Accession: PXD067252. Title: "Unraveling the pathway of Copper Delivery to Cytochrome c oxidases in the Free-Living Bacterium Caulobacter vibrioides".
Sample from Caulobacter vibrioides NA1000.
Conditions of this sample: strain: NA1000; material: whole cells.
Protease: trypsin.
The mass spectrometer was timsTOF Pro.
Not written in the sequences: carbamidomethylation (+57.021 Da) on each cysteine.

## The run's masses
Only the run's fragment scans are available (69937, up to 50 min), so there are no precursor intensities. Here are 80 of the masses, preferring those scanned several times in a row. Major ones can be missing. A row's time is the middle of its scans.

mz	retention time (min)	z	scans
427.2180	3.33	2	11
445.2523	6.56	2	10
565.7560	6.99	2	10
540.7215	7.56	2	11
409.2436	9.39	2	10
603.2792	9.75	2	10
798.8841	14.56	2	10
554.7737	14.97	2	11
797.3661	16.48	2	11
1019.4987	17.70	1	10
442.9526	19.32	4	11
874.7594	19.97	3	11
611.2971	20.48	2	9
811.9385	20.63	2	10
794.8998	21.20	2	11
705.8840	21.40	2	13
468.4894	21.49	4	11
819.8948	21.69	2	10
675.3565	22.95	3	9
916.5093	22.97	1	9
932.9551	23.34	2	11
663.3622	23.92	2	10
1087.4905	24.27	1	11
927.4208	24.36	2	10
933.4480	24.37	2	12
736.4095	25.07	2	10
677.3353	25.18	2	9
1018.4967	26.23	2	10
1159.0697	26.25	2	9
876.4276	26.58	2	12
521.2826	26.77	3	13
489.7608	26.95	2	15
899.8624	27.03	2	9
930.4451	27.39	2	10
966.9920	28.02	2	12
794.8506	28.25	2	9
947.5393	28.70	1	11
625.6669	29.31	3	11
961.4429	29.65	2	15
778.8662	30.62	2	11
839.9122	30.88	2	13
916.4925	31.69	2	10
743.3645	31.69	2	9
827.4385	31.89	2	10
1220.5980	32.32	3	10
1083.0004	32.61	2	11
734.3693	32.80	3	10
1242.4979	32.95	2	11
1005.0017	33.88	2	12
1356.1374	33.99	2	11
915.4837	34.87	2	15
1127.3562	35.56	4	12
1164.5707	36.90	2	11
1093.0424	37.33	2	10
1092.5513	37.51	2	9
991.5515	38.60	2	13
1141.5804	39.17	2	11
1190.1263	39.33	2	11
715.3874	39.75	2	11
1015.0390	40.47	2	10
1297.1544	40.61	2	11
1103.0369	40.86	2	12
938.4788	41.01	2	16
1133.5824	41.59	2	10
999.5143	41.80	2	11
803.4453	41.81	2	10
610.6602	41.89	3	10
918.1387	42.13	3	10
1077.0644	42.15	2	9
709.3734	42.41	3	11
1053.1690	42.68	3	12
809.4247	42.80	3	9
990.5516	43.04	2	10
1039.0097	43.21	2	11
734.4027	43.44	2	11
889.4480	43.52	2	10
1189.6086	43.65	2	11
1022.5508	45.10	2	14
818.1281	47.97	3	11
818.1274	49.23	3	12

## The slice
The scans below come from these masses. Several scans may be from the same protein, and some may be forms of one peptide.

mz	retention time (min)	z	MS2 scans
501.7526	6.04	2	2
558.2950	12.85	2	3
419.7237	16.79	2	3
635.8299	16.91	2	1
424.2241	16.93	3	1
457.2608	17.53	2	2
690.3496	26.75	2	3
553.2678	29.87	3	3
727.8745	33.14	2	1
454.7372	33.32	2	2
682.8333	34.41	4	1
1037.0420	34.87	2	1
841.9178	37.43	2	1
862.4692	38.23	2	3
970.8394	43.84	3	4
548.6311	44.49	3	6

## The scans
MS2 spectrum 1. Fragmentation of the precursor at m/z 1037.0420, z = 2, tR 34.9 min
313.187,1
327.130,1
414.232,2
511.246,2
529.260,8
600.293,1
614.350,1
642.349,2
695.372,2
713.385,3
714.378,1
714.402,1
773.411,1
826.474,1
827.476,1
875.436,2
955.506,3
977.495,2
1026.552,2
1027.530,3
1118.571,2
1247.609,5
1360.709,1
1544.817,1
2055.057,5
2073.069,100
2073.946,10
Peptide call: AIGATDLAIEAATENEEVKK
Est. probability: 0.90
Lower-ranked matches: n/a
From: 3-hydroxybutyryl-CoA dehydrogenase (CCNA_00752, A0A0H3C7Q1)
Ion assignments:
875.436: y7
1118.571: y10
1247.609: y11
1360.709: y12
1544.817: y14
313.187: b4
414.232: b5
529.260: b6
642.349: b7
713.385: b8
826.474: b9
955.506: b10
1026.552: b11
614.350: y5-H2O
511.246: b6-H2O
695.372: b8-H2O
2073.069: prec

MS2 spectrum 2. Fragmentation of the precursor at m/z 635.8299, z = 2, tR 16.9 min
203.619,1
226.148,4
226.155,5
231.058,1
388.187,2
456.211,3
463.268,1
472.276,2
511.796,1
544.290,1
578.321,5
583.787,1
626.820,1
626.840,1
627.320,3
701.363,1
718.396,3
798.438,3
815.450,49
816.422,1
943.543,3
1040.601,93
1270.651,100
Peptide call: DDPKPGNFKPR
Est. probability: 0.99
Lower-ranked matches: n/a
From: Aminopeptidase N (CCNA_02281, A0A0H3C9F4)
Ion assignments:
718.396: y6
815.450: y7
943.543: y8
472.276: y8++
1040.601: y9
578.321: y10++
231.058: b2
456.211: b4
701.363: y6-NH3
798.438: y7-NH3
626.820: prec-H2O++
627.320: prec-NH3++
1270.651: prec
226.155: int(PK)
544.290: int(PGNFK)

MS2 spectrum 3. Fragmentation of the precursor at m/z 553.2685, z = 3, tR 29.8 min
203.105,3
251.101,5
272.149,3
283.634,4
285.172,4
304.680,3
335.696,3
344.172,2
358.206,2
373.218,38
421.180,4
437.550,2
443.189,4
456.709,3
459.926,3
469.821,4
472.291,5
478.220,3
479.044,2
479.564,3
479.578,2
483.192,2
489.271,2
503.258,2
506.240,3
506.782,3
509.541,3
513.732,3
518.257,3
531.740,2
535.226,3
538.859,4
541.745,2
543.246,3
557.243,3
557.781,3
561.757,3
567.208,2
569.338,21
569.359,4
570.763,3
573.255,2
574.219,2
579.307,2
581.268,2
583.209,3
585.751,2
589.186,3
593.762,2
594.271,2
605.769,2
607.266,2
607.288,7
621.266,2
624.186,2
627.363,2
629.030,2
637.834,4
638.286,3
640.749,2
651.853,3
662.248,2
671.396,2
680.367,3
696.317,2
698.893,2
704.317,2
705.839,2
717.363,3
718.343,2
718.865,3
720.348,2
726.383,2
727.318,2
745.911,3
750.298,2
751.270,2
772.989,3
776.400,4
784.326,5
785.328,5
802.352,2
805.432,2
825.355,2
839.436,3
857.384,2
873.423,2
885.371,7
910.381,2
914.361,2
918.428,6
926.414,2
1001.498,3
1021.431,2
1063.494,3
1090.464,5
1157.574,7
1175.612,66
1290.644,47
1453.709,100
Peptide call: GFYDYRGETPVPTR
Est. probability: 0.99
Lower-ranked matches: n/a
From: 3-hydroxybutyryl-CoA dehydrogenase (CCNA_00752, A0A0H3C7Q1)
Ion assignments:
373.218: y3
472.291: y4
569.338: y5
285.172: y5++
335.696: y6++
506.782: y9++
1175.612: y10
1290.644: y11
1453.709: y12
483.192: b4
802.352: b6
593.762: b10++
839.436: y8-NH3
579.307: y10-H2O++
718.343: y12-H2O++
784.326: b6-H2O
785.328: b6-NH3
421.180: b7-H2O++

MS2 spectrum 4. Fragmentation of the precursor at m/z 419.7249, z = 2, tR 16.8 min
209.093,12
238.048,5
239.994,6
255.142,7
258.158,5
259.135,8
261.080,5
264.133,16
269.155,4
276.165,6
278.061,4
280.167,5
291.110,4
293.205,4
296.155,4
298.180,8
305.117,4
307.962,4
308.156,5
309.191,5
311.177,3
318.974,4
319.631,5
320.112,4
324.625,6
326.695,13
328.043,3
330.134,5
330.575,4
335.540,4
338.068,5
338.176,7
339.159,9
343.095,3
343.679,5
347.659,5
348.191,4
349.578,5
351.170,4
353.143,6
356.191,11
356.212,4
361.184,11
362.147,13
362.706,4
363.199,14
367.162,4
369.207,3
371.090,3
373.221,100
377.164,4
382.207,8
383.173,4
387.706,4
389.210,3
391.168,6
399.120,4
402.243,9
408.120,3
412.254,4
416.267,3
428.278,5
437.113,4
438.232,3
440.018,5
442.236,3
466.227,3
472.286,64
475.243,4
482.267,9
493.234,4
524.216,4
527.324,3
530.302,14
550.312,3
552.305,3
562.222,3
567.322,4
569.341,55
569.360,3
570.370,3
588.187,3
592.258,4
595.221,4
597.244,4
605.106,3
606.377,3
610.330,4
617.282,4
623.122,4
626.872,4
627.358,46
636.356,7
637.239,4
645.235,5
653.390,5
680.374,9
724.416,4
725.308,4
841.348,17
Compared with scan 3, this peptide measures about 819.35 Da lighter. Recurring here: that scan's y3, y4 and y5.
Peptide call: GET[Dehydrated]PVPTR
Est. probability: 0.85
Lower-ranked matches: anything else, probability 0.15
From: 3-hydroxybutyryl-CoA dehydrogenase (CCNA_00752, A0A0H3C7Q1)
Ion assignments:
276.165: y2
373.221: y3
472.286: y4
569.341: y5
326.695: y6++
367.162: b4
466.227: b5
258.158: y2-H2O
356.191: y3-NH3
552.305: y5-NH3
382.207: y7-H2O++
438.232: a5
280.167: int(T[Dehydrated]PV)

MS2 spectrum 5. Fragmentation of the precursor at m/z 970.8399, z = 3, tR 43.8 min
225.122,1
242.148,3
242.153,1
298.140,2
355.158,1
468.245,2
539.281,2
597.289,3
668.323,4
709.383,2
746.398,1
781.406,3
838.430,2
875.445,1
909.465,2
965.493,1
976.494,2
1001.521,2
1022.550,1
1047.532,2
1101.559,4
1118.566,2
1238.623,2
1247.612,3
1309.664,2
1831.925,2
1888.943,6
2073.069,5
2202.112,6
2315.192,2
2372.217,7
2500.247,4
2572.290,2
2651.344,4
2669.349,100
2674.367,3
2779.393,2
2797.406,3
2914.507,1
Compared with scan 1, this peptide measures about 837.43 Da heavier. Recurring here: scan 1's y7, y10 and y11.
Peptide call: IQPAEGLEAIGATDLAIEAATENEEVKK
Est. probability: 0.98
Lower-ranked matches: n/a
From: 3-hydroxybutyryl-CoA dehydrogenase (CCNA_00752, A0A0H3C7Q1)
Ion assignments:
746.398: y6
875.445: y7
976.494: y8
1047.532: y9
1118.566: y10
1247.612: y11
1831.925: y17
1888.943: y18
1001.521: y19++
2073.069: y20
2202.112: y21
1101.559: y21++
2315.192: y22
2372.217: y23
2572.290: y25
2669.349: y26
2797.406: y27
242.148: b2
539.281: b5
709.383: b7
838.430: b8
909.465: b9
1022.550: b10
2651.344: y26-H2O
2779.393: y27-H2O
225.122: b2-NH3
298.140: int(PAE)
355.158: int(PAEG)
468.245: int(PAEGL)
597.289: int(PAEGLE)

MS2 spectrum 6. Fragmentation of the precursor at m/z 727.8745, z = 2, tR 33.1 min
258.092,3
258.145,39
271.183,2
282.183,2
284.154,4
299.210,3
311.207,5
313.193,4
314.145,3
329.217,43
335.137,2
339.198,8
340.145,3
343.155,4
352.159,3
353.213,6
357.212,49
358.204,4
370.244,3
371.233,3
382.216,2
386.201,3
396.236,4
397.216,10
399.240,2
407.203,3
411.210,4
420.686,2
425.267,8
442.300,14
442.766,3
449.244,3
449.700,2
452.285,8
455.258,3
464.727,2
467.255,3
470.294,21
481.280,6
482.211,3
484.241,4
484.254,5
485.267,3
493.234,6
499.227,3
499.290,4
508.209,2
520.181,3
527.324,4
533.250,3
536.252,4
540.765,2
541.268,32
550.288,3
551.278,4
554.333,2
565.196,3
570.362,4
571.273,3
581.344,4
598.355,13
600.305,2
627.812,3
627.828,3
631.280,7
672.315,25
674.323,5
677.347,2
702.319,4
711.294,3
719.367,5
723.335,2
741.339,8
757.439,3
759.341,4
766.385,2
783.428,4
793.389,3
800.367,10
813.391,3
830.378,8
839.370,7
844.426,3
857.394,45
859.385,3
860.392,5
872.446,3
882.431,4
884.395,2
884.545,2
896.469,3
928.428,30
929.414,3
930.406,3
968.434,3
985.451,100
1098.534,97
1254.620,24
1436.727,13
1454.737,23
Peptide call: TVGVIGAGQMGSGIAH
Est. probability: 0.99
Lower-ranked matches: n/a
From: 3-hydroxybutyryl-CoA dehydrogenase (CCNA_00752, A0A0H3C7Q1)
Ion assignments:
397.216: y4
484.254: y5
541.268: y6
672.315: y7
800.367: y8
857.394: y9
928.428: y10
464.727: y10++
985.451: y11
493.234: y11++
1098.534: y12
1254.620: y14
627.812: y14++
677.347: y15++
258.145: b3
357.212: b4
470.294: b5
527.324: b6
598.355: b7
783.428: b9
839.370: y9-H2O
420.686: y9-NH3++
968.434: y11-NH3
540.765: y12-H2O++
339.198: b4-H2O
452.285: b5-H2O
896.469: b10-H2O
329.217: a4
442.300: a5
570.362: a7
719.367: prec-NH3++
1454.737: prec
314.145: int(GAGQ)

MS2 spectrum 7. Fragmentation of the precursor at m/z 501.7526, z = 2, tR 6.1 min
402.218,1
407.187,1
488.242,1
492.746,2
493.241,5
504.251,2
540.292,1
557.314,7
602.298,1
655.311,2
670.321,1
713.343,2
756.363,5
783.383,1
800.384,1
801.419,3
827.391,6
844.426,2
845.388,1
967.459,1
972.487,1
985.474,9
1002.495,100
Peptide call: ASATDRPER
Est. probability: 0.90
Lower-ranked matches: n/a
From: 3-hydroxybutyryl-CoA dehydrogenase (CCNA_00752, A0A0H3C7Q1)
Ion assignments:
557.314: y4
844.426: y7
602.298: b6
540.292: y4-NH3
655.311: y5-NH3
756.363: y6-NH3
827.391: y7-NH3
492.746: prec-H2O++
493.241: prec-NH3++
1002.495: prec

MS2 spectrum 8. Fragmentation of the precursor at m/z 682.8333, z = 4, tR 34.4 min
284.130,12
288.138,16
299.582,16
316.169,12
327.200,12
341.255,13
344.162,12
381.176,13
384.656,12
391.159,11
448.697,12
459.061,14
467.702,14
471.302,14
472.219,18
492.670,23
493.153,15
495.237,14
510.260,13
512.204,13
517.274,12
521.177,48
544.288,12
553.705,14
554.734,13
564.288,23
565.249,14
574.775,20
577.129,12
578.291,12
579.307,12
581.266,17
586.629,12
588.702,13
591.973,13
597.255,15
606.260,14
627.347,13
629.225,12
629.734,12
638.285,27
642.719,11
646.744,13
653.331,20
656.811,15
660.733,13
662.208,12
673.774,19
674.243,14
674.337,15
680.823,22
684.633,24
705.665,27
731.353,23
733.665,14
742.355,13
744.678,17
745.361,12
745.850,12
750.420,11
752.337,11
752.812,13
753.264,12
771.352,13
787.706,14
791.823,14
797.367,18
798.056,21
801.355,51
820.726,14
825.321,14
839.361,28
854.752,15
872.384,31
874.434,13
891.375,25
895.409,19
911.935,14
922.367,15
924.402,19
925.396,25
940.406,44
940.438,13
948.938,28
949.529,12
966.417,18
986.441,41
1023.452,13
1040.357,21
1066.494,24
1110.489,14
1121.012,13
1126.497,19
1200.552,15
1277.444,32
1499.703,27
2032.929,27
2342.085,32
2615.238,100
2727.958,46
Peptide call: IGVVETPHLGMEHQTINAYGNEYR
Est. probability: 0.90
Lower-ranked matches: n/a
From: Aminopeptidase N (CCNA_02281, A0A0H3C9F4)
Ion assignments:
581.266: y4
638.285: y5
801.355: y6
872.384: y7
986.441: y8
1200.552: y10
2032.929: y17
2615.238: y23
510.260: b14+++
2342.085: y20-H2O

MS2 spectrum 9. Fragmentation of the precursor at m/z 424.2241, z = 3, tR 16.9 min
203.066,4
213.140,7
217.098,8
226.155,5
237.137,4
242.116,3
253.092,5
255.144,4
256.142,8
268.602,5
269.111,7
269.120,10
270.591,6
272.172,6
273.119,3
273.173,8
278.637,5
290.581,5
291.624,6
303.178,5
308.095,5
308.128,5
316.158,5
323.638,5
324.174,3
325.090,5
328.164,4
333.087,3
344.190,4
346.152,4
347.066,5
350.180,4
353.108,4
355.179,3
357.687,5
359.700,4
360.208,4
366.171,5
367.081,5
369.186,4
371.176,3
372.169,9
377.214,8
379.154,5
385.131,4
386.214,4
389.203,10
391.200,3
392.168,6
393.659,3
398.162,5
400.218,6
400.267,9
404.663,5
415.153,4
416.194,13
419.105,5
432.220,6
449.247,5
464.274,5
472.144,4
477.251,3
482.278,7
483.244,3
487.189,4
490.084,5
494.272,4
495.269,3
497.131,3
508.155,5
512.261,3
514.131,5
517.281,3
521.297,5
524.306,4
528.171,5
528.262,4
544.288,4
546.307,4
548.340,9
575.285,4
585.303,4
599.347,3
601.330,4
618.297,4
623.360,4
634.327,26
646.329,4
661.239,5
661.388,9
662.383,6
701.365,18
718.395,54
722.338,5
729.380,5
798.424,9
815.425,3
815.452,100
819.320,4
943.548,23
Same neutral mass as scan 2, in a different charge state and at about the same time. Recurring here: scan 2's y6, y7 and y8.
Peptide call: DDPKPGNFKPR
Est. probability: 0.99
Lower-ranked matches: n/a
From: Aminopeptidase N (CCNA_02281, A0A0H3C9F4)
Ion assignments:
272.172: y2
400.267: y3
718.395: y6
359.700: y6++
815.452: y7
943.548: y8
255.144: y2-NH3
701.365: y6-NH3
798.424: y7-NH3
203.066: a2
416.194: int(PGNF)
494.272: int(PKPGN)
544.288: int(PGNFK)

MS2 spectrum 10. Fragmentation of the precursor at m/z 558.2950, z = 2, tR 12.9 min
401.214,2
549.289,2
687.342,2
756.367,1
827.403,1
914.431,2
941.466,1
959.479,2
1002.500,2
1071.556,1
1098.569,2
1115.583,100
Peptide call: LASATDRPER
Est. probability: 0.90
Lower-ranked matches: n/a
From: 3-hydroxybutyryl-CoA dehydrogenase (CCNA_00752, A0A0H3C7Q1)
Ion assignments:
401.214: y3
1002.500: y9
941.466: b9
756.367: y6-NH3
827.403: y7-NH3
914.431: y8-NH3
549.289: prec-H2O++
1115.583: prec

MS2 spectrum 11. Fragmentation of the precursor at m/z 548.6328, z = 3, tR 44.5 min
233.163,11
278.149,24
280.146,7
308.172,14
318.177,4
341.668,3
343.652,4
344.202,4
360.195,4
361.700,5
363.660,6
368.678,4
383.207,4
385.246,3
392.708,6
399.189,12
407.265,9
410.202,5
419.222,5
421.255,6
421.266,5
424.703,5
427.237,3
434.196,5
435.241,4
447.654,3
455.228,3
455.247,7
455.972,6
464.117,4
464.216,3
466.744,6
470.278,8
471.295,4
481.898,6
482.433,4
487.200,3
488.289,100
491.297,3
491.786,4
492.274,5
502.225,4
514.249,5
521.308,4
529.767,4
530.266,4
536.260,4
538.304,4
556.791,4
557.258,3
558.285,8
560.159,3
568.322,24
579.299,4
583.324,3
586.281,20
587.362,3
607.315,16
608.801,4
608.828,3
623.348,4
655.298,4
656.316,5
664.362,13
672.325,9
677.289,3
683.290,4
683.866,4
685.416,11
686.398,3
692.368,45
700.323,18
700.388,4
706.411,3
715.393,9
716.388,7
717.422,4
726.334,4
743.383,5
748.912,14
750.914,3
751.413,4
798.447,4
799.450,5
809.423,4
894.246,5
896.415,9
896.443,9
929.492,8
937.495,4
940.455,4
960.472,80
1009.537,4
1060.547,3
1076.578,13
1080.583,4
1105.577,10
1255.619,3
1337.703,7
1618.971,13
Peptide call: FIGLHFMNPVPLMK
Est. probability: 0.99
Lower-ranked matches: n/a
From: 3-hydroxybutyryl-CoA dehydrogenase (CCNA_00752, A0A0H3C7Q1)
Ion assignments:
278.149: y2
488.289: y4
587.362: y5
798.447: y7
929.492: y8
1076.578: y9
607.315: y10++
692.368: y12++
748.912: y13++
318.177: b3
568.322: b5
715.393: b6
960.472: b8
683.866: b12++
470.278: y4-H2O
530.266: y9-NH3++
233.163: a2
308.172: int(GLH)
407.265: int(PVPL)
421.255: int(IGLH)
538.304: int(PVPLM)

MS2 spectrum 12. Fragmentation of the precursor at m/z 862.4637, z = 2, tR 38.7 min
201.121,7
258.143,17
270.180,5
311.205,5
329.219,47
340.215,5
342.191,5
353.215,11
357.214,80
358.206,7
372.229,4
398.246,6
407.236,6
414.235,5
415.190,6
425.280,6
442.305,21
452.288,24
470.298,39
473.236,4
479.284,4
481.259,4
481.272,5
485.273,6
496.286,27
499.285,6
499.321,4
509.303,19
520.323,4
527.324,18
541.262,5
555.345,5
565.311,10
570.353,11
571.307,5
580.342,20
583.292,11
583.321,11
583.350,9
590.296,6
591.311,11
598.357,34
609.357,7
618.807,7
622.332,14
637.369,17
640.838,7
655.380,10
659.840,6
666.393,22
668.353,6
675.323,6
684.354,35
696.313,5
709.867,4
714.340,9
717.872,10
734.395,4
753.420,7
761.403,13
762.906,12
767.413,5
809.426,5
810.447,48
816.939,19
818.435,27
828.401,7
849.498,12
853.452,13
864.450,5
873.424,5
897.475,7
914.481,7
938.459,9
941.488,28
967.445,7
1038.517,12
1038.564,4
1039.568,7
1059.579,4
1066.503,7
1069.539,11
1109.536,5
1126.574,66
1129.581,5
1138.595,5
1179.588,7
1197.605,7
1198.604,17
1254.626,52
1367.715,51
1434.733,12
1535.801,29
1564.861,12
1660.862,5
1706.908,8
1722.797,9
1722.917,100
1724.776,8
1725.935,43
Compared with scan 6, the neutral mass is about 269.18 Da heavier. Recurring here: that scan's b3, b4, b5, b6 and b7. Moved by the same mass: that scan's y4 to 666.393 (y7 here), y5 to 753.420 (y8 here), y6 to 810.447 (y9 here), y7 to 941.488 (y10 here), y8 to 1069.539 (y11 here).
Peptide call: TVGVIGAGQMGSGIAHVVA
Est. probability: 0.99
Lower-ranked matches: n/a
From: 3-hydroxybutyryl-CoA dehydrogenase (CCNA_00752, A0A0H3C7Q1)
Ion assignments:
496.286: y5
666.393: y7
753.420: y8
810.447: y9
941.488: y10
1069.539: y11
1126.574: y12
1197.605: y13
1254.626: y14
1367.715: y15
684.354: y15++
201.121: b2
258.143: b3
357.214: b4
470.298: b5
527.324: b6
598.357: b7
655.380: b8
914.481: b10
1535.801: b17
270.180: y3-H2O
1109.536: y12-NH3
1179.588: y13-H2O
590.296: y13-H2O++
618.807: y14-H2O++
452.288: b5-H2O
509.303: b6-H2O
580.342: b7-H2O
637.369: b8-H2O
709.867: b16-H2O++
809.426: b18-NH3++
329.219: a4
442.305: a5
499.321: a6
853.452: prec-H2O++

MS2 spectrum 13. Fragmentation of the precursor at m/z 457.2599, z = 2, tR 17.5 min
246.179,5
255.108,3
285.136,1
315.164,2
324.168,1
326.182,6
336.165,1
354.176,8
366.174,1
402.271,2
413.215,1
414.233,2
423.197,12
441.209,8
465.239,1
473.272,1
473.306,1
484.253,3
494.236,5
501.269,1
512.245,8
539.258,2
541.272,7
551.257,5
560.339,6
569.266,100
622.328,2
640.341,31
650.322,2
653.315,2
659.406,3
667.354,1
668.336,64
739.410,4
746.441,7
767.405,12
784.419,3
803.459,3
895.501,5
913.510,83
Peptide call: no peptide assigned

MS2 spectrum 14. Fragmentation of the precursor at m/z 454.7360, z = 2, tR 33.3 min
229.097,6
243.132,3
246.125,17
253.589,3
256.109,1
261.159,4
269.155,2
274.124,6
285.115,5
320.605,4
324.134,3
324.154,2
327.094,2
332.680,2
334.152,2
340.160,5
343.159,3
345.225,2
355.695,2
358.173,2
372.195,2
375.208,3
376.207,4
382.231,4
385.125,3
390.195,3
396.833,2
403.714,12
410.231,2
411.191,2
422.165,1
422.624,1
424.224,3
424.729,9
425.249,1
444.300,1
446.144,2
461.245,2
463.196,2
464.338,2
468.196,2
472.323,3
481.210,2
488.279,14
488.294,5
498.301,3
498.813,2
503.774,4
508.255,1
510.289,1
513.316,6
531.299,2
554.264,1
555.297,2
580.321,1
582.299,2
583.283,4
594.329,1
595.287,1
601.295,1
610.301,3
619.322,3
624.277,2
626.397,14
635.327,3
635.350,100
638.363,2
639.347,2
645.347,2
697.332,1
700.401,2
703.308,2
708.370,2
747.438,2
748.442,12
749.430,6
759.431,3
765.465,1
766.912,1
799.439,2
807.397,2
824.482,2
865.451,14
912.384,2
Peptide call: CLFLEAR
Est. probability: 0.75
Lower-ranked matches: anything else, probability 0.25
From: Uncharacterized protein (CCNA_03883, A0A0H3IFM9), if the peptide is right
Ion assignments:
488.279: y4
635.350: y5
748.442: y6
274.124: b2
358.173: y3-NH3
256.109: b2-H2O
246.125: a2

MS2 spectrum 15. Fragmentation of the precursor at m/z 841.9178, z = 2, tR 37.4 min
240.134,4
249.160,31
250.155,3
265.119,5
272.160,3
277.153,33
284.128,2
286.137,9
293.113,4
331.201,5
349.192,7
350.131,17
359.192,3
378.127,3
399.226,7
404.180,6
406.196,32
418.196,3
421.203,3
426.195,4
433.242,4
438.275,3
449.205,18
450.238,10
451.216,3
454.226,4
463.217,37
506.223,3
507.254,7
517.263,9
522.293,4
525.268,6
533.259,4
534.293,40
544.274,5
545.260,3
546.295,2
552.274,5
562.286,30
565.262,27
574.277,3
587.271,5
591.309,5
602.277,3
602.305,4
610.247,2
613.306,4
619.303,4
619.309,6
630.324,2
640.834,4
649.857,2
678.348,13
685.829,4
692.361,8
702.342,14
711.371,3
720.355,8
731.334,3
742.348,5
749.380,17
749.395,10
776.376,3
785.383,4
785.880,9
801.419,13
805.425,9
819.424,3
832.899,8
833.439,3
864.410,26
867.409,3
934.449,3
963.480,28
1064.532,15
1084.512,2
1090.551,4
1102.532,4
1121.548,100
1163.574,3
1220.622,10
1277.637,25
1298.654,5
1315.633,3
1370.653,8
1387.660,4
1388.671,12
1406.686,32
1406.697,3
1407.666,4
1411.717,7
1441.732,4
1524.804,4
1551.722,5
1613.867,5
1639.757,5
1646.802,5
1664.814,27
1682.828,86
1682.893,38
Peptide call: LYEGVGTVDAIDTAMK
Est. probability: 0.99
Lower-ranked matches: n/a
From: 3-hydroxybutyryl-CoA dehydrogenase (CCNA_00752, A0A0H3C7Q1)
Ion assignments:
349.192: y3
450.238: y4
565.262: y5
678.348: y6
749.380: y7
864.410: y8
963.480: y9
1064.532: y10
1121.548: y11
1220.622: y12
1277.637: y13
1406.686: y14
785.383: y15++
277.153: b2
406.196: b3
463.217: b4
562.286: b5
619.309: b6
720.355: b7
819.424: b8
934.449: b9
552.274: y11-H2O++
602.305: y12-NH3++
630.324: y13-H2O++
1388.671: y14-H2O
1551.722: y15-H2O
776.376: y15-H2O++
544.274: b5-H2O
702.342: b7-H2O
801.419: b8-H2O
1387.660: b14-H2O
249.160: a2
534.293: a5
591.309: a6
692.361: a7
1682.828: prec
265.119: int(YE-CO)
286.137: int(EGV)
293.113: int(YE)
350.131: int(YEG)
399.226: int(VDAI)
449.205: int(YEGV)

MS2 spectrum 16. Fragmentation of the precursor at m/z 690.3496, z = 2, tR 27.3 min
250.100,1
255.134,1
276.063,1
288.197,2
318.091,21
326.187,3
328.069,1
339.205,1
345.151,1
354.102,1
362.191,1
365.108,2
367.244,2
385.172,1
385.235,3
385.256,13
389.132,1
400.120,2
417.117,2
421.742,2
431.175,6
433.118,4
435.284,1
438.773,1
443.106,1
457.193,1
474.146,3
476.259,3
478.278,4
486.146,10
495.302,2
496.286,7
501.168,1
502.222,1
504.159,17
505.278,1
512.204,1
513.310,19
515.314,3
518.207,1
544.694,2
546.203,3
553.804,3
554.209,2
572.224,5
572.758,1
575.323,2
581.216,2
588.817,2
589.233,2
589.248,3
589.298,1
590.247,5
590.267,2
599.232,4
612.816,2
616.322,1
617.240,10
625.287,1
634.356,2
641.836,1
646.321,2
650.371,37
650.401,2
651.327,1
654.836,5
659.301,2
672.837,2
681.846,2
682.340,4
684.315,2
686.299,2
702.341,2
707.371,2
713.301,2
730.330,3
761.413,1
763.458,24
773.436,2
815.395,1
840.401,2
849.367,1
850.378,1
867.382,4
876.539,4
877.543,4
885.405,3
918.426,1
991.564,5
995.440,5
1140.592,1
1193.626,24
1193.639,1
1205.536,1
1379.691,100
Peptide call: ADSDDIIHQPLR
Est. probability: 0.99
Lower-ranked matches: n/a
From: Transcriptional regulator (B7Z12_01695, A0A258DEK6)
Ion assignments:
385.256: y3
513.310: y4
650.371: y5
763.458: y6
876.539: y7
438.773: y7++
991.564: y8
496.286: y8++
553.804: y9++
1193.626: y10
654.836: y11++
389.132: b4
504.159: b5
617.240: b6
730.330: b7
867.382: b8
995.440: b9
367.244: y3-H2O
495.302: y4-H2O
646.321: y11-NH3++
486.146: b5-H2O
599.232: b6-H2O
849.367: b8-H2O
589.248: a6
1379.691: prec
318.091: int(DSD)
339.205: int(QPL)
431.175: int(SDDI)
433.118: int(DSDD)
476.259: int(IHQP)
877.543: y7 isotope

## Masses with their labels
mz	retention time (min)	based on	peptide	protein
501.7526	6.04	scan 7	ASATDRPER	3-hydroxybutyryl-CoA dehydrogenase (A0A0H3C7Q1)
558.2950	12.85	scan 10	LASATDRPER	3-hydroxybutyryl-CoA dehydrogenase (A0A0H3C7Q1)
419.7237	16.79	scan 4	GET[Dehydrated]PVPTR	3-hydroxybutyryl-CoA dehydrogenase (A0A0H3C7Q1)
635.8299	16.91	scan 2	DDPKPGNFKPR	Aminopeptidase N (A0A0H3C9F4)
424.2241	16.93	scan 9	DDPKPGNFKPR	Aminopeptidase N (A0A0H3C9F4)
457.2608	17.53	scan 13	unlabelled	-
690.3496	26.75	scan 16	ADSDDIIHQPLR	Transcriptional regulator (A0A258DEK6)
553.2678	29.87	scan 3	GFYDYRGETPVPTR	3-hydroxybutyryl-CoA dehydrogenase (A0A0H3C7Q1)
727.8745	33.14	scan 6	TVGVIGAGQMGSGIAH	3-hydroxybutyryl-CoA dehydrogenase (A0A0H3C7Q1)
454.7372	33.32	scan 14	CLFLEAR (uncertain)	Uncharacterized protein (A0A0H3IFM9), if the peptide is right
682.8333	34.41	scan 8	IGVVETPHLGMEHQTINAYGNEYR	Aminopeptidase N (A0A0H3C9F4)
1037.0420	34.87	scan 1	AIGATDLAIEAATENEEVKK	3-hydroxybutyryl-CoA dehydrogenase (A0A0H3C7Q1)
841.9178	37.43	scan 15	LYEGVGTVDAIDTAMK	3-hydroxybutyryl-CoA dehydrogenase (A0A0H3C7Q1)
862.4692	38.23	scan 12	TVGVIGAGQMGSGIAHVVA	3-hydroxybutyryl-CoA dehydrogenase (A0A0H3C7Q1)
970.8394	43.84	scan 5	IQPAEGLEAIGATDLAIEAATENEEVKK	3-hydroxybutyryl-CoA dehydrogenase (A0A0H3C7Q1)
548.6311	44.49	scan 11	FIGLHFMNPVPLMK	3-hydroxybutyryl-CoA dehydrogenase (A0A0H3C7Q1)

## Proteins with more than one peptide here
- Scans 1, 3, 4, 5, 6, 7, 10, 11, 12 and 15: 10 peptides of 3-hydroxybutyryl-CoA dehydrogenase (CCNA_00752, A0A0H3C7Q1). These scans cover residues 6-24, 72-99, 127-150, 205-220 and 279-292 of its 292 residues.
- Scans 2, 8 and 9: 2 peptides of Aminopeptidase N (CCNA_02281, A0A0H3C9F4). These scans cover residues 300-323 and 449-459 of its 593 residues.